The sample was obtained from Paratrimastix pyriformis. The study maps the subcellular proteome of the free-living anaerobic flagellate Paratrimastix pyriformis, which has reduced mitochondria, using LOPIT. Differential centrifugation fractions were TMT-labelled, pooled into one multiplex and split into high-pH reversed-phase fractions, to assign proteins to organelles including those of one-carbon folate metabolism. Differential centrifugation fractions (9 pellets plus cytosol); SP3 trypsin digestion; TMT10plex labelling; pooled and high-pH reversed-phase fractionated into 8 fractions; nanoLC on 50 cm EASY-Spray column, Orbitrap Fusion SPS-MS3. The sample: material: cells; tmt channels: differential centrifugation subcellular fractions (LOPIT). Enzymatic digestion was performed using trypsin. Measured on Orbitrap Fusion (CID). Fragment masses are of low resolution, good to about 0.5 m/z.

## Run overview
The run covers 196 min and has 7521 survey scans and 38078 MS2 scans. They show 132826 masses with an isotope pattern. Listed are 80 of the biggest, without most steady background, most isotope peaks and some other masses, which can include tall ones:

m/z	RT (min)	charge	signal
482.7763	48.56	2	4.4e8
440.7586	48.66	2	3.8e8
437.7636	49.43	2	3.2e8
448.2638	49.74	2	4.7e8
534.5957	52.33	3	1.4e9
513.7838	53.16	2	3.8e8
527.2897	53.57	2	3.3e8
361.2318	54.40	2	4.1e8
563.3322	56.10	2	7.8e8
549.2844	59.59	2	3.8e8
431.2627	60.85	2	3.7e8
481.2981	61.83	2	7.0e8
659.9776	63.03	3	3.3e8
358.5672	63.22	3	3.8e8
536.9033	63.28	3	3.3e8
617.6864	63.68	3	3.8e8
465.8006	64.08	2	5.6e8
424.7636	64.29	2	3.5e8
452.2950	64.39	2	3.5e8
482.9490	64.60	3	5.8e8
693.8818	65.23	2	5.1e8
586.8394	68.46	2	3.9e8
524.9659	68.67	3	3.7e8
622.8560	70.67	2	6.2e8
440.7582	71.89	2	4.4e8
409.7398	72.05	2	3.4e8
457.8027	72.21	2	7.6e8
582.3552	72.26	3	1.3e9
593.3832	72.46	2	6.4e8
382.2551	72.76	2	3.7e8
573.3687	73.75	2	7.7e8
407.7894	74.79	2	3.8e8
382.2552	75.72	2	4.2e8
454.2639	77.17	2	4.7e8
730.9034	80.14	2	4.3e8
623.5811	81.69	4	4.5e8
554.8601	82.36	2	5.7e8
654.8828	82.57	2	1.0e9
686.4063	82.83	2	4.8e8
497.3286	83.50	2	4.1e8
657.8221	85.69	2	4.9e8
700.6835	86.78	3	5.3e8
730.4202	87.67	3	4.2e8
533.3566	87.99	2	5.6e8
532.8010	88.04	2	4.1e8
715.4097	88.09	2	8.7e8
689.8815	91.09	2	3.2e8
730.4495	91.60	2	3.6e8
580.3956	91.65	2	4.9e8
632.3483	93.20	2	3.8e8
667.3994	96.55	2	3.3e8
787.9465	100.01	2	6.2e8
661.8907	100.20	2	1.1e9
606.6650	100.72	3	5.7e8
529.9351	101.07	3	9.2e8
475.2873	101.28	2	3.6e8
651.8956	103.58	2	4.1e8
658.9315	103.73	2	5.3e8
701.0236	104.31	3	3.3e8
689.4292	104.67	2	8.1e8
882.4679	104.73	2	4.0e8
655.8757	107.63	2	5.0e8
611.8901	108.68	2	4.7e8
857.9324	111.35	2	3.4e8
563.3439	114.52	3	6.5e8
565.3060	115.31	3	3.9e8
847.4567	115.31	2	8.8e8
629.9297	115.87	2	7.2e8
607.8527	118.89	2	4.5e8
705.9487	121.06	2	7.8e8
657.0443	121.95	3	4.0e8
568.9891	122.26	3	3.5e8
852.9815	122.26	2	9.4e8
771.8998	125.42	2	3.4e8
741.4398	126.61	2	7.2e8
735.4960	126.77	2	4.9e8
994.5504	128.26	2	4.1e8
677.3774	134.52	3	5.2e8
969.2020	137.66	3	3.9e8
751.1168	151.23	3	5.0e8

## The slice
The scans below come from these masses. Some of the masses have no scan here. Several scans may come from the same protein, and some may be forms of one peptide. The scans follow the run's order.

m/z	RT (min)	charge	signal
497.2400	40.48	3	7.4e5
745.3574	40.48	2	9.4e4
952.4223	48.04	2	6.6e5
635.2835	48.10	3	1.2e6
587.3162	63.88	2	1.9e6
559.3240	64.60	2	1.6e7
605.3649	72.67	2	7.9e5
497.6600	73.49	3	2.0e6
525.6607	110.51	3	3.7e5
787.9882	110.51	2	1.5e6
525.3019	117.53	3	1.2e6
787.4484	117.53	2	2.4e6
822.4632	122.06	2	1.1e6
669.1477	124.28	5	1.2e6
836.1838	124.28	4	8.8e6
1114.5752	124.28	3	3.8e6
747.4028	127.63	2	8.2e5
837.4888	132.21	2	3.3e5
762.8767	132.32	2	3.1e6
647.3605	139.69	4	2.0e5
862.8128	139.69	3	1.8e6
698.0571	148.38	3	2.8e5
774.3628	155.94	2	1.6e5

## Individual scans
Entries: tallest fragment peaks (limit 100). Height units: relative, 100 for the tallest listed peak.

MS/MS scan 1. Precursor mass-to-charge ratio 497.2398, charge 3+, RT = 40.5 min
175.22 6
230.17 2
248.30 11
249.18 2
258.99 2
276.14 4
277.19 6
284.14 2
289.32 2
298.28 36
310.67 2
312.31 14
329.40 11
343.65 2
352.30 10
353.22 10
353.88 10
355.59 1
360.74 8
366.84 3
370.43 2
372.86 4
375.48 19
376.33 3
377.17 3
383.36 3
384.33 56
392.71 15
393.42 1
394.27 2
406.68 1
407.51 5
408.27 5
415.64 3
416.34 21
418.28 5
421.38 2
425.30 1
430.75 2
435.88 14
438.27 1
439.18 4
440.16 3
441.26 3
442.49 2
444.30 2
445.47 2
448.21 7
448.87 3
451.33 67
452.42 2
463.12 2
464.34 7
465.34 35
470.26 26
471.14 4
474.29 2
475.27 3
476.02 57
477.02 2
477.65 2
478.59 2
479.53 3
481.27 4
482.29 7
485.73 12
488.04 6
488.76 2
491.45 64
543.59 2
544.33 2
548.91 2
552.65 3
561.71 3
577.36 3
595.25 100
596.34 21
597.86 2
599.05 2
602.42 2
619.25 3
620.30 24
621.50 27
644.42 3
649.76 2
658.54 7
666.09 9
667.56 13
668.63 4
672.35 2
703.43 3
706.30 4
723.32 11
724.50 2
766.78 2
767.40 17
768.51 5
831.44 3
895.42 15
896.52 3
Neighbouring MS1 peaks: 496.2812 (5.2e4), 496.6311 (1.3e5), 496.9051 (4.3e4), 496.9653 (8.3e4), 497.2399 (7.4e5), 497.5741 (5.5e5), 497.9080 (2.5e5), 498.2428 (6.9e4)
Assignments: 175.22 -> y1, 298.28 -> y5++, 312.31 -> y2, 377.17 -> b1, 384.33 -> b4++, 435.88 -> y7++, 441.26 -> y3, 448.21 -> b5++, 481.27 -> y4-NH3, 595.25 -> y5, 596.34 -> y5 isotope, 620.30 -> b3, 723.32 -> y6, 724.50 -> y6 isotope, 767.40 -> b4, 768.51 -> b4 isotope, 895.42 -> b5, 896.52 -> b5 isotope
Peptide: (+229.16)-FNEM(+15.99)QPGEHR
Confidence in the match: confident, 99%

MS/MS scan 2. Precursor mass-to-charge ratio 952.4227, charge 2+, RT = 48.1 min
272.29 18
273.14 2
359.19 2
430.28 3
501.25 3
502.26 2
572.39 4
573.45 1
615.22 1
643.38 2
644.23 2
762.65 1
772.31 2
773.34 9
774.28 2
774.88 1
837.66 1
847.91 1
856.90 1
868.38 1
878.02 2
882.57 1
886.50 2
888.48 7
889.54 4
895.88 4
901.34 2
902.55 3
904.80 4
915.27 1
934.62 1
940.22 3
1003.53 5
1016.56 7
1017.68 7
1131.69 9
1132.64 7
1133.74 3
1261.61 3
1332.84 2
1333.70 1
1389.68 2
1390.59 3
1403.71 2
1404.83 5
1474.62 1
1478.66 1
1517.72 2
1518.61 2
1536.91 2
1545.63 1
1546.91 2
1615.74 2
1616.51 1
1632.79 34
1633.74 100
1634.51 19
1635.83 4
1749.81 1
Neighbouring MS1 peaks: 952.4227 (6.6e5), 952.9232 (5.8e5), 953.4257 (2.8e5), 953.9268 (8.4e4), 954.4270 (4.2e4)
Assignments: 272.29 -> y2, 430.28 -> b2, 501.25 -> b3, 502.26 -> b3 isotope, 572.39 -> b4, 573.45 -> b4 isotope, 773.34 -> y6 or y14++, 888.48 -> y7, 889.54 -> y7 isotope, 1003.53 -> y8, 1016.56 -> b8, 1131.69 -> b9, 1261.61 -> y10, 1389.68 -> b11, 1517.72 -> b12, 1518.61 -> b12 isotope, 1632.79 -> b13
Peptide: (+229.16)-EAAAAEEDDEEQDPR
Confidence in the match: confident, 99%

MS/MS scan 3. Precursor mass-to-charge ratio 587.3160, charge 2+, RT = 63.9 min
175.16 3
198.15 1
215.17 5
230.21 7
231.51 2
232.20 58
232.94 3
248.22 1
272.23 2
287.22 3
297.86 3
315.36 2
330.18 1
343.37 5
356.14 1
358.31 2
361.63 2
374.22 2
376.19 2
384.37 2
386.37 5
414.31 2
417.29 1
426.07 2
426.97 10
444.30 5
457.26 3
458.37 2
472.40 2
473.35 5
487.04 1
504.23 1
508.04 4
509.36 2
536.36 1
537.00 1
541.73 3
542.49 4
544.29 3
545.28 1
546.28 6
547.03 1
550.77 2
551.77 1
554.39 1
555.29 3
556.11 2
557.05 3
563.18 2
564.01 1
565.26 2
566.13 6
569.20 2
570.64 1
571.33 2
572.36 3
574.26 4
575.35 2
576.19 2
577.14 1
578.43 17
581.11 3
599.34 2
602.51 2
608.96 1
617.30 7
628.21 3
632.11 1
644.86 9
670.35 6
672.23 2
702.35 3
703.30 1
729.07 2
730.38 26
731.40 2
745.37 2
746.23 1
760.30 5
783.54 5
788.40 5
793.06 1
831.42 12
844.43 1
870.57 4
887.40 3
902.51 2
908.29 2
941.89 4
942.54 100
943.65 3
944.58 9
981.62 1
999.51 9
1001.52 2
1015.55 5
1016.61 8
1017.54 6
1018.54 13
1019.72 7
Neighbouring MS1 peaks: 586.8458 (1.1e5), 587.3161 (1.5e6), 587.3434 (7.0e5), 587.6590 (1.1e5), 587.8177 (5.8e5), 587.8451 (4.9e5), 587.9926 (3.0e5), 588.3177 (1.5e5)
Assignments: 175.16 -> y1, 215.17 -> y2-NH3, 232.20 -> y2, 287.22 -> b1, 358.31 -> a2, 386.37 -> b2, 546.28 -> b3, 578.43 -> parent-H2O++, 617.30 -> b4, 730.38 -> b5, 731.40 -> b5 isotope, 788.40 -> y7, 887.40 -> y8, 942.54 -> b7, 943.65 -> b7 isotope, 999.51 -> b8
Peptide: (+229.16)-GVC(+57.02)ALPDGR
Confidence in the match: confident, 99%

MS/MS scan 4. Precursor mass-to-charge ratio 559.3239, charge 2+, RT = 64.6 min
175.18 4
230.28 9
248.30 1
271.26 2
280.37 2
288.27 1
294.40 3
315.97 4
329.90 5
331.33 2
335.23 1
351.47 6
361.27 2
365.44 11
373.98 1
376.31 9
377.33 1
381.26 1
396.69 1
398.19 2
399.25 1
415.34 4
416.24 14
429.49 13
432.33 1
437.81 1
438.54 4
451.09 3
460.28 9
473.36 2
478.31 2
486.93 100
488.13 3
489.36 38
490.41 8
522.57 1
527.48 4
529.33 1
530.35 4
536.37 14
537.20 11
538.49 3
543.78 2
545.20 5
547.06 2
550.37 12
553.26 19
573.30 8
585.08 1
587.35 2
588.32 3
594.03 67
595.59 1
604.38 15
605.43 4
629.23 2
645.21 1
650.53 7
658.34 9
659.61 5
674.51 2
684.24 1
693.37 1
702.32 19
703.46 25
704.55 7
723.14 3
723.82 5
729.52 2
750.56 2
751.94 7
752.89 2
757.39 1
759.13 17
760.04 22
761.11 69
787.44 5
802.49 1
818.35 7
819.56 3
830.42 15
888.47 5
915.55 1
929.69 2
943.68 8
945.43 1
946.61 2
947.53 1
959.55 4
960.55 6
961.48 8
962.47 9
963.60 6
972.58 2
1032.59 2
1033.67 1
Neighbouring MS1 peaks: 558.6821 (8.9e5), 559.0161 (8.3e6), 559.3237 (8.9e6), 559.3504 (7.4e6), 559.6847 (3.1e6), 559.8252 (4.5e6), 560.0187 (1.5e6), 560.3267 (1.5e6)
Assignments: 175.18 -> y1, 331.33 -> b1, 416.24 -> y3, 460.28 -> b2, 550.37 -> parent-H2O++, 573.30 -> b3, 658.34 -> y5, 702.32 -> b4, 787.44 -> y6, 830.42 -> b5
Peptide: (+229.16)-TEIEQLR
Confidence in the match: fairly confident, 90%

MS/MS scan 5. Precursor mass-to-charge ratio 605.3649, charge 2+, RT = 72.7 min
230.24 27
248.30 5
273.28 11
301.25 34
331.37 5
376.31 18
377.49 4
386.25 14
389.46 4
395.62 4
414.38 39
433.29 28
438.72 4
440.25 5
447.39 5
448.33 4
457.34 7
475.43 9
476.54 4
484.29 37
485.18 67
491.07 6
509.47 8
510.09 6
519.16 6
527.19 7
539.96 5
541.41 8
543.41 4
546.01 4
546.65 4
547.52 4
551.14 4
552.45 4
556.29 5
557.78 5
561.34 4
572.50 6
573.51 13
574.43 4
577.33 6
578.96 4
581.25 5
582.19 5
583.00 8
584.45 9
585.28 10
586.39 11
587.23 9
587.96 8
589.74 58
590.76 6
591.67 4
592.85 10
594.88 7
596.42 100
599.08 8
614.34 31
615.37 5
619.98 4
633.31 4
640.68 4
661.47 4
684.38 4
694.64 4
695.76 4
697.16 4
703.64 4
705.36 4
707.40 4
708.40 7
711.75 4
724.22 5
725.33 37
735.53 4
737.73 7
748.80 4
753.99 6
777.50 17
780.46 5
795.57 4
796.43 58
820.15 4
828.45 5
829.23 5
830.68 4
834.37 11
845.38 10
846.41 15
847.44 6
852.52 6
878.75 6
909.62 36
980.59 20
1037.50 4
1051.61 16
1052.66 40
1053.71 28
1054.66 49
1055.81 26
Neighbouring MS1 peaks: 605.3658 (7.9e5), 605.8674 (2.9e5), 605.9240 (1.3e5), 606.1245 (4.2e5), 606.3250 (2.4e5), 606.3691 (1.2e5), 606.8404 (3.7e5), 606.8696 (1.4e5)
Assignments: 273.28 -> a1, 301.25 -> b1, 376.31 -> y1, 377.49 -> y1 isotope, 386.25 -> a2, 414.38 -> b2, 433.29 -> y2, 457.34 -> a3, 485.18 -> b3, 586.39 -> a4, 614.34 -> b4, 615.37 -> b4 isotope, 707.40 -> y4-H2O, 708.40 -> y4-NH3, 725.33 -> y4, 777.50 -> b5, 796.43 -> y5, 834.37 -> b6, 909.62 -> y6
Peptide: (+229.16)-ALAEYGK(+229.16)
Confidence in the match: confident, 99%

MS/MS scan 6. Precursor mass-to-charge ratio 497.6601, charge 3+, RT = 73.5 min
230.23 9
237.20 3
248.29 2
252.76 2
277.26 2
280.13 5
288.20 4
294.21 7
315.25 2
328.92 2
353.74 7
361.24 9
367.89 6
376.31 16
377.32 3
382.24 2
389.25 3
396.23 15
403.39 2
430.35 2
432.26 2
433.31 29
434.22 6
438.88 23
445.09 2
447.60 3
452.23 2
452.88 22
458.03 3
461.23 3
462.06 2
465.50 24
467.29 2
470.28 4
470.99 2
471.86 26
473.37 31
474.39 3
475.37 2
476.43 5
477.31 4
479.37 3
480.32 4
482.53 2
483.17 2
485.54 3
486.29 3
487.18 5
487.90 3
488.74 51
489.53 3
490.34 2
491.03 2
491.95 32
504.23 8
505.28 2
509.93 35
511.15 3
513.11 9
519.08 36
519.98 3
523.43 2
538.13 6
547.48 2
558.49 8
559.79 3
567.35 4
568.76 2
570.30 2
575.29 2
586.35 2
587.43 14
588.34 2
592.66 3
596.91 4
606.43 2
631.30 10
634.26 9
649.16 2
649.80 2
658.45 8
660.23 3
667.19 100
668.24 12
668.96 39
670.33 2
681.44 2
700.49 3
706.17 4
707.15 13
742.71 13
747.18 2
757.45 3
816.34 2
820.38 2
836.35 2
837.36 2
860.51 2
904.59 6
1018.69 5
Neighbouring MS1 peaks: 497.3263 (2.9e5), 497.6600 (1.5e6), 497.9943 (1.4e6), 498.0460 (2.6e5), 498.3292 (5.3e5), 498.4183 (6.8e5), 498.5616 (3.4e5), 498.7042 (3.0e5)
Assignments: -
Peptide: no peptide assigned

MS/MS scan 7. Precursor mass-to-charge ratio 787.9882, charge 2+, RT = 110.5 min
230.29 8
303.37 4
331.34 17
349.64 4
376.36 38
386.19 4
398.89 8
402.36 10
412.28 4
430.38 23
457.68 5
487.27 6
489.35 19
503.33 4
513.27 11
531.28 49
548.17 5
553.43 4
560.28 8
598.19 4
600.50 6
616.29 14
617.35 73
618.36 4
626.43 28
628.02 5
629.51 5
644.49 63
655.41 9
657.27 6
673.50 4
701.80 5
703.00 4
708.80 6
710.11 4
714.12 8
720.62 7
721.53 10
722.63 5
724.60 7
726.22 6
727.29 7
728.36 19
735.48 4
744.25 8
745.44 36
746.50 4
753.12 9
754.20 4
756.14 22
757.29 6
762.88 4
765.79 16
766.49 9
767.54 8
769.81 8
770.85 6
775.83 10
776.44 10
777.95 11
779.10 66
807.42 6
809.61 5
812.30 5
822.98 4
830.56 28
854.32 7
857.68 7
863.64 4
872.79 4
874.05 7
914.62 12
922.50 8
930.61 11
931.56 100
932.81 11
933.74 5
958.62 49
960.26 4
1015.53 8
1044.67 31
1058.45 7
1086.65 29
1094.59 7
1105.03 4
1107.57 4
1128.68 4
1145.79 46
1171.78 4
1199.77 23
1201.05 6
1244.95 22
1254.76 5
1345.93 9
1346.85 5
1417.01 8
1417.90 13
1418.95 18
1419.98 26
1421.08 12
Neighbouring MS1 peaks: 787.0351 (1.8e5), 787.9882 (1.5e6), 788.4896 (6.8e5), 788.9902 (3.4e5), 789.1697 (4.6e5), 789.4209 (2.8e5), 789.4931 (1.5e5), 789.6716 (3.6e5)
Assignments: 303.37 -> a1, 331.34 -> b1, 376.36 -> y1, 402.36 -> a2, 412.28 -> b2-H2O, 430.38 -> b2, 489.35 -> y2, 503.33 -> a3, 513.27 -> b3-H2O, 531.28 -> b3, 600.50 -> y4-NH3, 617.35 -> y4, 618.36 -> y4 isotope, 626.43 -> b4-H2O, 644.49 -> b4, 745.44 -> y5, 746.50 -> y5 isotope, 779.10 -> parent-H2O++, 830.56 -> b5, 914.62 -> y6-NH3, 930.61 -> a6, 931.56 -> y6, 958.62 -> b6, 1015.53 -> b7, 1044.67 -> y7, 1086.65 -> b8, 1128.68 -> y8-NH3, 1145.79 -> y8, 1171.78 -> a9, 1199.77 -> b9, 1244.95 -> y9
Peptide: (+229.16)-TVTIWQGAIK(+229.16)
Confidence in the match: confident, 99%

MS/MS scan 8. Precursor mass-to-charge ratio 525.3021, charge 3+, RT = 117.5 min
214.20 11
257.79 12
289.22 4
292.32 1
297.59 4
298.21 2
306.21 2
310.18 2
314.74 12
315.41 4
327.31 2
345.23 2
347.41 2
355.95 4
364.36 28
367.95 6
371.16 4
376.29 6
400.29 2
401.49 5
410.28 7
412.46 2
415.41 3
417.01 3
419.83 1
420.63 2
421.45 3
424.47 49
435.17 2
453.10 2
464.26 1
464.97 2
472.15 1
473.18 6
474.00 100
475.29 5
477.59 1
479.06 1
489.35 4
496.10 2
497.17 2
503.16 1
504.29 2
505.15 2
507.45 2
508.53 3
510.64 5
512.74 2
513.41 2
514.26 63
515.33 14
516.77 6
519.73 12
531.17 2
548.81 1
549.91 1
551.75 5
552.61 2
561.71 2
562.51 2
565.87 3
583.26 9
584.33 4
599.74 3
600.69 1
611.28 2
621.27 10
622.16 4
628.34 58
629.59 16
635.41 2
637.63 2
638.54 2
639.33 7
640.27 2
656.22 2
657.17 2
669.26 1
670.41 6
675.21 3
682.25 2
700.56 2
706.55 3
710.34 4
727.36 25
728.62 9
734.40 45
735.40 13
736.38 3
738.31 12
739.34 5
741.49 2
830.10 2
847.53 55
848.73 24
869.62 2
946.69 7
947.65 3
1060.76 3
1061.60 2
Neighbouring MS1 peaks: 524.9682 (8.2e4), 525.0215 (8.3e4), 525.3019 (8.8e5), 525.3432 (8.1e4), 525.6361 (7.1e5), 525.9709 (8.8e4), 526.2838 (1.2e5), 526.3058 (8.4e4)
Assignments: 257.79 -> y4++, 289.22 -> y2, 314.74 -> y5++, 364.36 -> y6++, 424.47 -> b5++, 474.00 -> b6++, 514.26 -> y4, 515.33 -> y4 isotope, 621.27 -> b3, 622.16 -> b3 isotope, 628.34 -> y5, 727.36 -> y6, 734.40 -> b4, 735.40 -> b4 isotope, 847.53 -> b5, 848.73 -> b5 isotope, 946.69 -> b6, 947.65 -> b6 isotope, 1060.76 -> b7, 1061.60 -> b7 isotope
Peptide: (+229.16)-YLDLIVNPQNR
Confidence in the match: confident, 99%

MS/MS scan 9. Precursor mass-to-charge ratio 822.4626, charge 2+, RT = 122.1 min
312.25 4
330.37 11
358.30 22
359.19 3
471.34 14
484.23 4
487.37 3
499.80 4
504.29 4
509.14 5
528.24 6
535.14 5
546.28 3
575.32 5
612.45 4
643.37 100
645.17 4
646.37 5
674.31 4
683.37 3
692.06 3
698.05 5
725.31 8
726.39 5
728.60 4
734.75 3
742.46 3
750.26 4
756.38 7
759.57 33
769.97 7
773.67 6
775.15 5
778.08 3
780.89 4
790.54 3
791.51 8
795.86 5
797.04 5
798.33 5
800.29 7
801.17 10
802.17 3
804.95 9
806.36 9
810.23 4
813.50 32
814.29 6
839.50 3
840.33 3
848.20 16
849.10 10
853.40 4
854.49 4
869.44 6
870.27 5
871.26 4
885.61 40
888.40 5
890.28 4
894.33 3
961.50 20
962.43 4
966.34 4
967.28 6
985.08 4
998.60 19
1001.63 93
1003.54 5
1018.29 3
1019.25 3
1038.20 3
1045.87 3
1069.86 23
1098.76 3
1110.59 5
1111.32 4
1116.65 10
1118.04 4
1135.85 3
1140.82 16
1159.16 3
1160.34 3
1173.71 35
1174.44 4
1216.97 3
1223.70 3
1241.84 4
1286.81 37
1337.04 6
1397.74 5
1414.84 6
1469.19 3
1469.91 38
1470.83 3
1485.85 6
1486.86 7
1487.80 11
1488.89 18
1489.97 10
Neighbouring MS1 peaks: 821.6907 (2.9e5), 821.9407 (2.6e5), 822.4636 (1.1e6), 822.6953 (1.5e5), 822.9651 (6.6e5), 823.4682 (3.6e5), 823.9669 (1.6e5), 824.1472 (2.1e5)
Assignments: 330.37 -> a1, 358.30 -> b1, 359.19 -> b1 isotope, 471.34 -> b2, 487.37 -> y4-NH3, 504.29 -> y4, 575.32 -> y5, 643.37 -> b4, 646.37 -> y6, 728.60 -> a5, 742.46 -> y7-NH3, 759.57 -> y7, 813.50 -> parent-H2O++, 885.61 -> b6, 998.60 -> b7, 1001.63 -> y9, 1069.86 -> b8, 1098.76 -> y10-H2O, 1116.65 -> y10, 1140.82 -> b9, 1173.71 -> y11, 1223.70 -> b10-H2O, 1241.84 -> b10, 1286.81 -> y12, 1469.91 -> b12, 1470.83 -> b12 isotope
Peptide: (+229.16)-QLGDLELAATLDR
Confidence in the match: confident, 99%

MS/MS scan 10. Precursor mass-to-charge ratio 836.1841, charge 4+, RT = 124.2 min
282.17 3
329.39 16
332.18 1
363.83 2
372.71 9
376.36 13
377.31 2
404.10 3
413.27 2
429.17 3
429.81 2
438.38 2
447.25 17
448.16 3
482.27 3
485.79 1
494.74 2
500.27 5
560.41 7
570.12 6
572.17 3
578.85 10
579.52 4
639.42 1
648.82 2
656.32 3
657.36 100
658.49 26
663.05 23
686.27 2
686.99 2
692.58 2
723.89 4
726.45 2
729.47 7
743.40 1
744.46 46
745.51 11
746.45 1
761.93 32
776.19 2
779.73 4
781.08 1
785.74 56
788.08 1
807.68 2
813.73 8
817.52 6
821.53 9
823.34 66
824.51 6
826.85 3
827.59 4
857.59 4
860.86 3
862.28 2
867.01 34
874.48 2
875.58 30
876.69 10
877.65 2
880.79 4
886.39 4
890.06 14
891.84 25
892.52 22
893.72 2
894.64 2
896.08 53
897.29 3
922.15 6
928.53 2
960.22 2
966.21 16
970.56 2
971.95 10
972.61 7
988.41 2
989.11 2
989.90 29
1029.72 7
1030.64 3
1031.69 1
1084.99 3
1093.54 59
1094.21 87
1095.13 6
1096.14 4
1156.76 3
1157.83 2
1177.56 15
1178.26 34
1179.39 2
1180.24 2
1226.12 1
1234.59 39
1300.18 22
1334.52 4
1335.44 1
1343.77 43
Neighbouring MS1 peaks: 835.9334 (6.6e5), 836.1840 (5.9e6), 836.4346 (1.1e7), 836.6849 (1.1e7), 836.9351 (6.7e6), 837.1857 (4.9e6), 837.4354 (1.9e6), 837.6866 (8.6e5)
Assignments: 329.39 -> y4++, 372.71 -> y5++, 376.36 -> y1, 438.38 -> y6++, 447.25 -> y2, 448.16 -> y2 isotope, 560.41 -> y3, 578.85 -> y9++, 657.36 -> y4, 658.49 -> y4 isotope, 663.05 -> b9++, 726.45 -> y5-H2O, 744.46 -> y5, 745.51 -> y5 isotope, 761.93 -> b11++, 857.59 -> y6-H2O, 875.58 -> y6, 876.69 -> y6 isotope, 891.84 -> b13++, 970.56 -> y7-H2O, 971.95 -> b14++, 1029.72 -> b15++, 1093.54 -> b16++, 1156.76 -> y9, 1157.83 -> y9 isotope, 1177.56 -> b18++, 1234.59 -> b19++
Peptide: (+229.16)-FVESQC(+57.02)STRPTFIC(+57.02)DQPAIMSPLAK(+229.16)
Confidence in the match: confident, 99%

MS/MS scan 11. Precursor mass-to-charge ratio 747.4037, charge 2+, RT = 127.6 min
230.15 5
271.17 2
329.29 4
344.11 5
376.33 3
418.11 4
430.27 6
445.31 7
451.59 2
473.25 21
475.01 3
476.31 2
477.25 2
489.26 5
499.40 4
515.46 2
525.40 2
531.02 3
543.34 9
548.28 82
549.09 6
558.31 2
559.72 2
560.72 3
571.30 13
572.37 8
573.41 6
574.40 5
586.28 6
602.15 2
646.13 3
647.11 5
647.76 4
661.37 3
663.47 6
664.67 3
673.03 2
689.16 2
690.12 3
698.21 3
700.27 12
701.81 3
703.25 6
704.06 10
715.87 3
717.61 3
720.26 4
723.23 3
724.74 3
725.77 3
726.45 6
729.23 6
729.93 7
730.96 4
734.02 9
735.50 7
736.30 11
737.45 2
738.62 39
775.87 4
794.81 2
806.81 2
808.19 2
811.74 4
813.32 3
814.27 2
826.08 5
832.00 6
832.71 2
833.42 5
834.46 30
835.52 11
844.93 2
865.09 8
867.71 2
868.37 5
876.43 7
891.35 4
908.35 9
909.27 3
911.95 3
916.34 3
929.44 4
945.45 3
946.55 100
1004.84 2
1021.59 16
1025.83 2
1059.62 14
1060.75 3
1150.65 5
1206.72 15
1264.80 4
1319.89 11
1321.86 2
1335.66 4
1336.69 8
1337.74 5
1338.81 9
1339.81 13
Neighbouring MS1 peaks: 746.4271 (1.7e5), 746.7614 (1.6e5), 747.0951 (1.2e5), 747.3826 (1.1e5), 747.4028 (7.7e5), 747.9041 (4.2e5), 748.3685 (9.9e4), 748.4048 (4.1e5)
Assignments: 271.17 -> y2-NH3, 344.11 -> b1, 445.31 -> a2, 473.25 -> b2, 548.28 -> y4, 549.09 -> y4 isotope, 558.31 -> a3, 586.28 -> b3, 663.47 -> y5, 700.27 -> b4, 738.62 -> parent-H2O++, 908.35 -> y7, 909.27 -> y7 isotope, 929.44 -> b6-NH3, 946.55 -> b6, 1021.59 -> y8, 1059.62 -> b7, 1060.75 -> b7 isotope, 1150.65 -> y9, 1206.72 -> b8, 1319.89 -> b9
Peptide: (+229.16)-NELNMDLFLR
Confidence in the match: confident, 99%

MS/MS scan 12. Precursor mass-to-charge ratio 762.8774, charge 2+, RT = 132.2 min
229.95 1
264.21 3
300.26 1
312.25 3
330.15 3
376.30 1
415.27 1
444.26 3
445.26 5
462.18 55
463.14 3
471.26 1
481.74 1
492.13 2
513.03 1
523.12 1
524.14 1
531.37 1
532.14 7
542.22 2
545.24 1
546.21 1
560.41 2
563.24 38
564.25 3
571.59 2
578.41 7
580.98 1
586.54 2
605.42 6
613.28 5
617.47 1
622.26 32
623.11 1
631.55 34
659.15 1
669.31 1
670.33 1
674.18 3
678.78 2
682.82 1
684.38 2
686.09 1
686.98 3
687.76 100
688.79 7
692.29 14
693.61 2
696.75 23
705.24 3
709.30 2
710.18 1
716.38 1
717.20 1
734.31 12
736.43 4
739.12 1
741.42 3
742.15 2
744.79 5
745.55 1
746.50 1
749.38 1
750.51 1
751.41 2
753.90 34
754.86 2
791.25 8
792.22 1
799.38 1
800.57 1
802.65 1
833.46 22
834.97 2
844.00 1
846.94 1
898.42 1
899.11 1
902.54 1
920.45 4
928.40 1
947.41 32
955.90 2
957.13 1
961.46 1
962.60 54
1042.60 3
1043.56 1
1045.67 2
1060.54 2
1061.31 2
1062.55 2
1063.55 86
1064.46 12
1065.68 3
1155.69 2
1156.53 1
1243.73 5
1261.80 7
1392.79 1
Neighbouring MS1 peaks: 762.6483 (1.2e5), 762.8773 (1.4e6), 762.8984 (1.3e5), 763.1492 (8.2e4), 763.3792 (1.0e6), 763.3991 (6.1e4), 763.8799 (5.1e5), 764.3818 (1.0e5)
Assignments: 264.21 -> y2, 444.26 -> y4-H2O, 445.26 -> y4-NH3, 462.18 -> y4, 463.14 -> y4 isotope, 563.24 -> y5, 564.25 -> y5 isotope, 605.42 -> b3, 692.29 -> y6, 734.31 -> b4, 753.90 -> parent-H2O++, 791.25 -> y7, 792.22 -> y7 isotope, 833.46 -> b5, 920.45 -> y8, 962.60 -> b6, 1063.55 -> b7, 1064.46 -> b7 isotope, 1243.73 -> b9-H2O, 1261.80 -> b9
Peptide: (+229.16)-DFIEVETPTMN
Confidence in the match: confident, 99%

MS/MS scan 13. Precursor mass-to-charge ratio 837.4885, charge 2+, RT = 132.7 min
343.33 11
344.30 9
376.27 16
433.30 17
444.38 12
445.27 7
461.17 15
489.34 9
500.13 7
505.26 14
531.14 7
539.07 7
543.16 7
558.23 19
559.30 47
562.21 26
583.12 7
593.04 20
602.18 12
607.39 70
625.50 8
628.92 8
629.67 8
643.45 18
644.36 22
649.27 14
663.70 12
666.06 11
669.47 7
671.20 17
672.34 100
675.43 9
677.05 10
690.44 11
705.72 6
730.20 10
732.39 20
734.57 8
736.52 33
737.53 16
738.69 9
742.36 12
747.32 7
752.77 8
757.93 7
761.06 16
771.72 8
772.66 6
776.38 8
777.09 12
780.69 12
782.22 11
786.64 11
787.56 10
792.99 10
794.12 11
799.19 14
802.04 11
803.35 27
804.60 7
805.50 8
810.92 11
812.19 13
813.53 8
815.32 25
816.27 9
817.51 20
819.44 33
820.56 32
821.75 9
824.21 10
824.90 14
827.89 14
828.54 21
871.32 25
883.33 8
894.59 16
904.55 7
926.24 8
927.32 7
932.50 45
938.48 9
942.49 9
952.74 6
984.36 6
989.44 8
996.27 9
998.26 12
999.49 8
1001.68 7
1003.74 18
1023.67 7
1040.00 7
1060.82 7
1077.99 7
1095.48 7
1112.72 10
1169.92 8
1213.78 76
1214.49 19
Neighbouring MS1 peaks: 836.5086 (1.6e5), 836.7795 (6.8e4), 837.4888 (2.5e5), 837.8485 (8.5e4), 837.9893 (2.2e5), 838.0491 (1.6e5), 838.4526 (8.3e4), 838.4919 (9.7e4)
Assignments: 376.27 -> y1, 433.30 -> a4, 461.17 -> b4, 505.26 -> y2, 558.23 -> b5, 559.30 -> y9++, 562.21 -> y3, 607.39 -> y10++, 675.43 -> y4, 732.39 -> y5, 742.36 -> b7, 803.35 -> y6, 828.54 -> parent-H2O++, 871.32 -> b8, 932.50 -> y7, 942.49 -> b9, 1112.72 -> b11, 1213.78 -> y10
Peptide: LSFIPAIEAGIGEK(+229.16)
Confidence in the match: confident, 99%

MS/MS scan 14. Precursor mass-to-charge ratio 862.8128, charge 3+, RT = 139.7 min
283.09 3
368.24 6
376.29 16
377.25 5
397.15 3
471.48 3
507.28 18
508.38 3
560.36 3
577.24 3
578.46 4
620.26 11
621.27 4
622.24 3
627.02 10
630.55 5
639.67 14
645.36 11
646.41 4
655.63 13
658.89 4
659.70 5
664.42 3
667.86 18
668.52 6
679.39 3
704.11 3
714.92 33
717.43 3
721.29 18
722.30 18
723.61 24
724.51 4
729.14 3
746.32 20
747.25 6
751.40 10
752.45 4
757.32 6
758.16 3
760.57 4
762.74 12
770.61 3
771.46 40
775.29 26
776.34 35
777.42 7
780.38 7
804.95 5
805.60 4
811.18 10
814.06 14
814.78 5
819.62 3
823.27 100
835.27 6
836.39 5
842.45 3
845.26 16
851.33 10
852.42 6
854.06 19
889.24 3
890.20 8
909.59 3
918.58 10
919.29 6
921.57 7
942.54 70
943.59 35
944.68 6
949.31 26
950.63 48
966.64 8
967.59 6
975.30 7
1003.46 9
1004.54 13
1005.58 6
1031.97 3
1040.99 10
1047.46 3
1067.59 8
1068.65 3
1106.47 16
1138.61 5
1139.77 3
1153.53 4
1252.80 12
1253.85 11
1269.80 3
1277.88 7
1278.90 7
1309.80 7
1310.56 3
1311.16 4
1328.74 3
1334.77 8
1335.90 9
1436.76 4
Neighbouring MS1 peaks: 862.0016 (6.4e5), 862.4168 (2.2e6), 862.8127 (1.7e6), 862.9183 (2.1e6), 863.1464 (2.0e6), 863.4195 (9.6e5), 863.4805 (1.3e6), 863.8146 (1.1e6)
Assignments: 376.29 -> y1, 377.25 -> y1 isotope, 507.28 -> y2, 508.38 -> y2 isotope, 627.02 -> b11++, 645.36 -> b4, 655.63 -> b12++, 667.86 -> y10++, 717.43 -> y11++, 746.32 -> b5, 747.25 -> b5 isotope, 751.40 -> y4, 752.45 -> y4 isotope, 760.57 -> b14++, 811.18 -> b15++, 814.06 -> y14-H2O++, 823.27 -> y14++, 918.58 -> b17++, 942.54 -> b7, 943.59 -> b7 isotope, 966.64 -> y6, 967.59 -> y6 isotope, 1040.99 -> b19++, 1067.59 -> y7, 1106.47 -> b20++, 1252.80 -> b11, 1253.85 -> b11 isotope, 1309.80 -> b12, 1334.77 -> y10
Peptide: (+229.16)-C(+57.02)AAITPVPGGVGPLTNTMLMK(+229.16)
Confidence in the match: confident, 99%

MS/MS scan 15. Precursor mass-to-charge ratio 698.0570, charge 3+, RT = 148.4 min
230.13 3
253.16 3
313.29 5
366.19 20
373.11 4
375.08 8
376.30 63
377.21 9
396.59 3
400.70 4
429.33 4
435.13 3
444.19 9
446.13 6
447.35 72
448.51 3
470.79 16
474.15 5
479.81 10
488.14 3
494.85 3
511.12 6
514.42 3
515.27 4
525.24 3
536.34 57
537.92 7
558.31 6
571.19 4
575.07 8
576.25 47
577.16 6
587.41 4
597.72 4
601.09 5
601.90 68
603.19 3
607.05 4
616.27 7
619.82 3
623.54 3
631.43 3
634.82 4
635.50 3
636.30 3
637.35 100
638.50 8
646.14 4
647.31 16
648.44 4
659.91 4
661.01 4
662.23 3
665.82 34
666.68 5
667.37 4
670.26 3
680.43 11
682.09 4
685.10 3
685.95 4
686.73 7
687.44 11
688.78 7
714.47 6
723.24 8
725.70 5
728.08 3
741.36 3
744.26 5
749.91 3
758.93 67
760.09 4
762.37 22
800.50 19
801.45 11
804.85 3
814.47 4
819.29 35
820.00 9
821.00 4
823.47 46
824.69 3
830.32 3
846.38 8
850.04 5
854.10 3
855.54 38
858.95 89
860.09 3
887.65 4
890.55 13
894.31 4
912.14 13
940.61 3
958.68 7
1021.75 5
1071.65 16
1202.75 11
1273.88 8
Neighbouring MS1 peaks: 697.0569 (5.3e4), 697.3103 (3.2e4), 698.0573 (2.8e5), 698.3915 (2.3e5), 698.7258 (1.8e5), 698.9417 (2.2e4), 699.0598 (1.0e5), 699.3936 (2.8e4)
Assignments: 376.30 -> y1, 377.21 -> y1 isotope, 447.35 -> y2, 448.51 -> y2 isotope, 479.81 -> b7++, 536.34 -> b8++, 576.25 -> y3, 577.16 -> y3 isotope, 601.90 -> b9++, 616.27 -> b3, 637.35 -> b10++, 647.31 -> y4, 648.44 -> y4 isotope, 665.82 -> b11++, 687.44 -> b4, 723.24 -> b12++, 758.93 -> b13++, 762.37 -> y5, 800.50 -> b5, 801.45 -> b5 isotope, 819.29 -> y6, 823.47 -> b14++, 858.95 -> b15++, 887.65 -> b6, 890.55 -> y7, 940.61 -> b7-H2O, 958.68 -> b7, 1071.65 -> b8, 1202.75 -> b9, 1273.88 -> b10
Peptide: (+229.16)-C(+57.02)ILALSALMAGDAEAK(+229.16)
Confidence in the match: confident, 99%

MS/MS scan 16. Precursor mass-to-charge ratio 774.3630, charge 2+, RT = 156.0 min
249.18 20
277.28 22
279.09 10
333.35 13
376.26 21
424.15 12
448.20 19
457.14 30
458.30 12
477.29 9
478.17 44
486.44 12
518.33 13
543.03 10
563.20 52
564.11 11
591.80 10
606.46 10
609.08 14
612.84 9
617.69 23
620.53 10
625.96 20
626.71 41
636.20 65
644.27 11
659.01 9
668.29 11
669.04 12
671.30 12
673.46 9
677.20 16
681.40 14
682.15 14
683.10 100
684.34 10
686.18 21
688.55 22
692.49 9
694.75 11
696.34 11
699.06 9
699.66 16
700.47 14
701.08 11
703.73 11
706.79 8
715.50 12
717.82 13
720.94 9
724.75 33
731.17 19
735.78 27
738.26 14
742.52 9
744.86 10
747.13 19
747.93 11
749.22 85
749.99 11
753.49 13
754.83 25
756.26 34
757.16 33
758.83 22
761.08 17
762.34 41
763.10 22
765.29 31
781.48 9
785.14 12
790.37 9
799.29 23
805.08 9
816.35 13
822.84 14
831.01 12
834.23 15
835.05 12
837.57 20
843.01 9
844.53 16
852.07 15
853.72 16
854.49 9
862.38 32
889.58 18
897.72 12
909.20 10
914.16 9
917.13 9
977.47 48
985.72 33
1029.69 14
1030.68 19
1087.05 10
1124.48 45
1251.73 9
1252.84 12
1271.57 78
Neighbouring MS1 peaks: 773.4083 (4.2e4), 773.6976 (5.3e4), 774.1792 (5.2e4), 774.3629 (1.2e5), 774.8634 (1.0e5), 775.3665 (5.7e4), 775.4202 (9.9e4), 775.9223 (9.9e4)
Assignments: 249.18 -> a2, 277.28 -> b2, 333.35 -> y3, 424.15 -> b3, 448.20 -> y4, 563.20 -> y5, 564.11 -> y5 isotope, 636.20 -> y10++, 668.29 -> b5-H2O, 686.18 -> b5, 749.22 -> y6, 765.29 -> parent-H2O++, 799.29 -> b6, 862.38 -> y7, 977.47 -> y8, 1124.48 -> y9, 1271.57 -> y10
Peptide: LYFFDLWDDGTR
Confidence in the match: confident, 99%

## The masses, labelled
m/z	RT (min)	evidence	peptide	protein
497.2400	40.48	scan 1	(+229.16)-FNEM(+15.99)QPGEHR	Lysine--tRNA ligase (A0ABQ8UMQ7)
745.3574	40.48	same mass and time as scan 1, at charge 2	(+229.16)-FNEM(+15.99)QPGEHR	Lysine--tRNA ligase (A0ABQ8UMQ7)
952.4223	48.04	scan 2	(+229.16)-EAAAAEEDDEEQDPR	Lysine--tRNA ligase (A0ABQ8UMQ7)
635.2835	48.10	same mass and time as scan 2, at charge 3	(+229.16)-EAAAAEEDDEEQDPR	Lysine--tRNA ligase (A0ABQ8UMQ7)
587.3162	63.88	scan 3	(+229.16)-GVC(+57.02)ALPDGR	Phospholipase A-2-activating protein (A0ABQ8UKC3)
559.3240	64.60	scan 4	(+229.16)-TEIEQLR	Bifunctional protein FolD (A0ABQ8UQM9)
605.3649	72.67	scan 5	(+229.16)-ALAEYGK(+229.16)	Uncharacterized protein (A0ABQ8UJ01)
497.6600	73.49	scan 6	not assigned	-
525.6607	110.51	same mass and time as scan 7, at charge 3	(+229.16)-TVTIWQGAIK(+229.16)	Phospholipase A-2-activating protein (A0ABQ8UKC3)
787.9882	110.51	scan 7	(+229.16)-TVTIWQGAIK(+229.16)	Phospholipase A-2-activating protein (A0ABQ8UKC3)
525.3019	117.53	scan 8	(+229.16)-YLDLIVNPQNR	Lysine--tRNA ligase (A0ABQ8UMQ7)
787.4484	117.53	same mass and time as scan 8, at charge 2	(+229.16)-YLDLIVNPQNR	Lysine--tRNA ligase (A0ABQ8UMQ7)
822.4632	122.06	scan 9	(+229.16)-QLGDLELAATLDR	Phospholipase A-2-activating protein (A0ABQ8UKC3)
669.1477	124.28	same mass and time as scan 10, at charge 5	(+229.16)-FVESQC(+57.02)STRPTFIC(+57.02)DQPAIMSPLAK(+229.16)	Lysine--tRNA ligase (A0ABQ8UMQ7)
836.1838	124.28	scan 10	(+229.16)-FVESQC(+57.02)STRPTFIC(+57.02)DQPAIMSPLAK(+229.16)	Lysine--tRNA ligase (A0ABQ8UMQ7)
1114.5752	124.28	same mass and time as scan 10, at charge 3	(+229.16)-FVESQC(+57.02)STRPTFIC(+57.02)DQPAIMSPLAK(+229.16)	Lysine--tRNA ligase (A0ABQ8UMQ7)
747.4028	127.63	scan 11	(+229.16)-NELNMDLFLR	Lysine--tRNA ligase (A0ABQ8UMQ7)
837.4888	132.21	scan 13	LSFIPAIEAGIGEK(+229.16)	Lysine--tRNA ligase (A0ABQ8UMQ7)
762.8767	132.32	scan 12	(+229.16)-DFIEVETPTMN	Lysine--tRNA ligase (A0ABQ8UMQ7)
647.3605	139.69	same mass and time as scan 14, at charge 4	(+229.16)-C(+57.02)AAITPVPGGVGPLTNTMLMK(+229.16)	Bifunctional protein FolD (A0ABQ8UQM9)
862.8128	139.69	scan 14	(+229.16)-C(+57.02)AAITPVPGGVGPLTNTMLMK(+229.16)	Bifunctional protein FolD (A0ABQ8UQM9)
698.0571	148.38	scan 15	(+229.16)-C(+57.02)ILALSALMAGDAEAK(+229.16)	Phospholipase A-2-activating protein (A0ABQ8UKC3)
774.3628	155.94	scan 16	LYFFDLWDDGTR	Lysine--tRNA ligase (A0ABQ8UMQ7)

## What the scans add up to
- Scans 1, 2, 8, 10, 11, 12, 13 and 16: 8 peptides of Lysine--tRNA ligase (PAPYR_3512, A0ABQ8UMQ7). These scans cover residues 70-84, 122-131, 152-163, 236-246, 267-277, 293-302, 409-422 and 464-488 of its 753 residues.
- Scans 3, 7, 9 and 15: 4 peptides of Phospholipase A-2-activating protein (PAPYR_5636, A0ABQ8UKC3). These scans cover residues 25-33, 259-268, 767-782 and 784-796 of its 824 residues.
- Scans 4 and 14: 2 peptides of Bifunctional protein FolD (PAPYR_2026, A0ABQ8UQM9). These scans cover residues 36-42 and 269-289 of its 300 residues.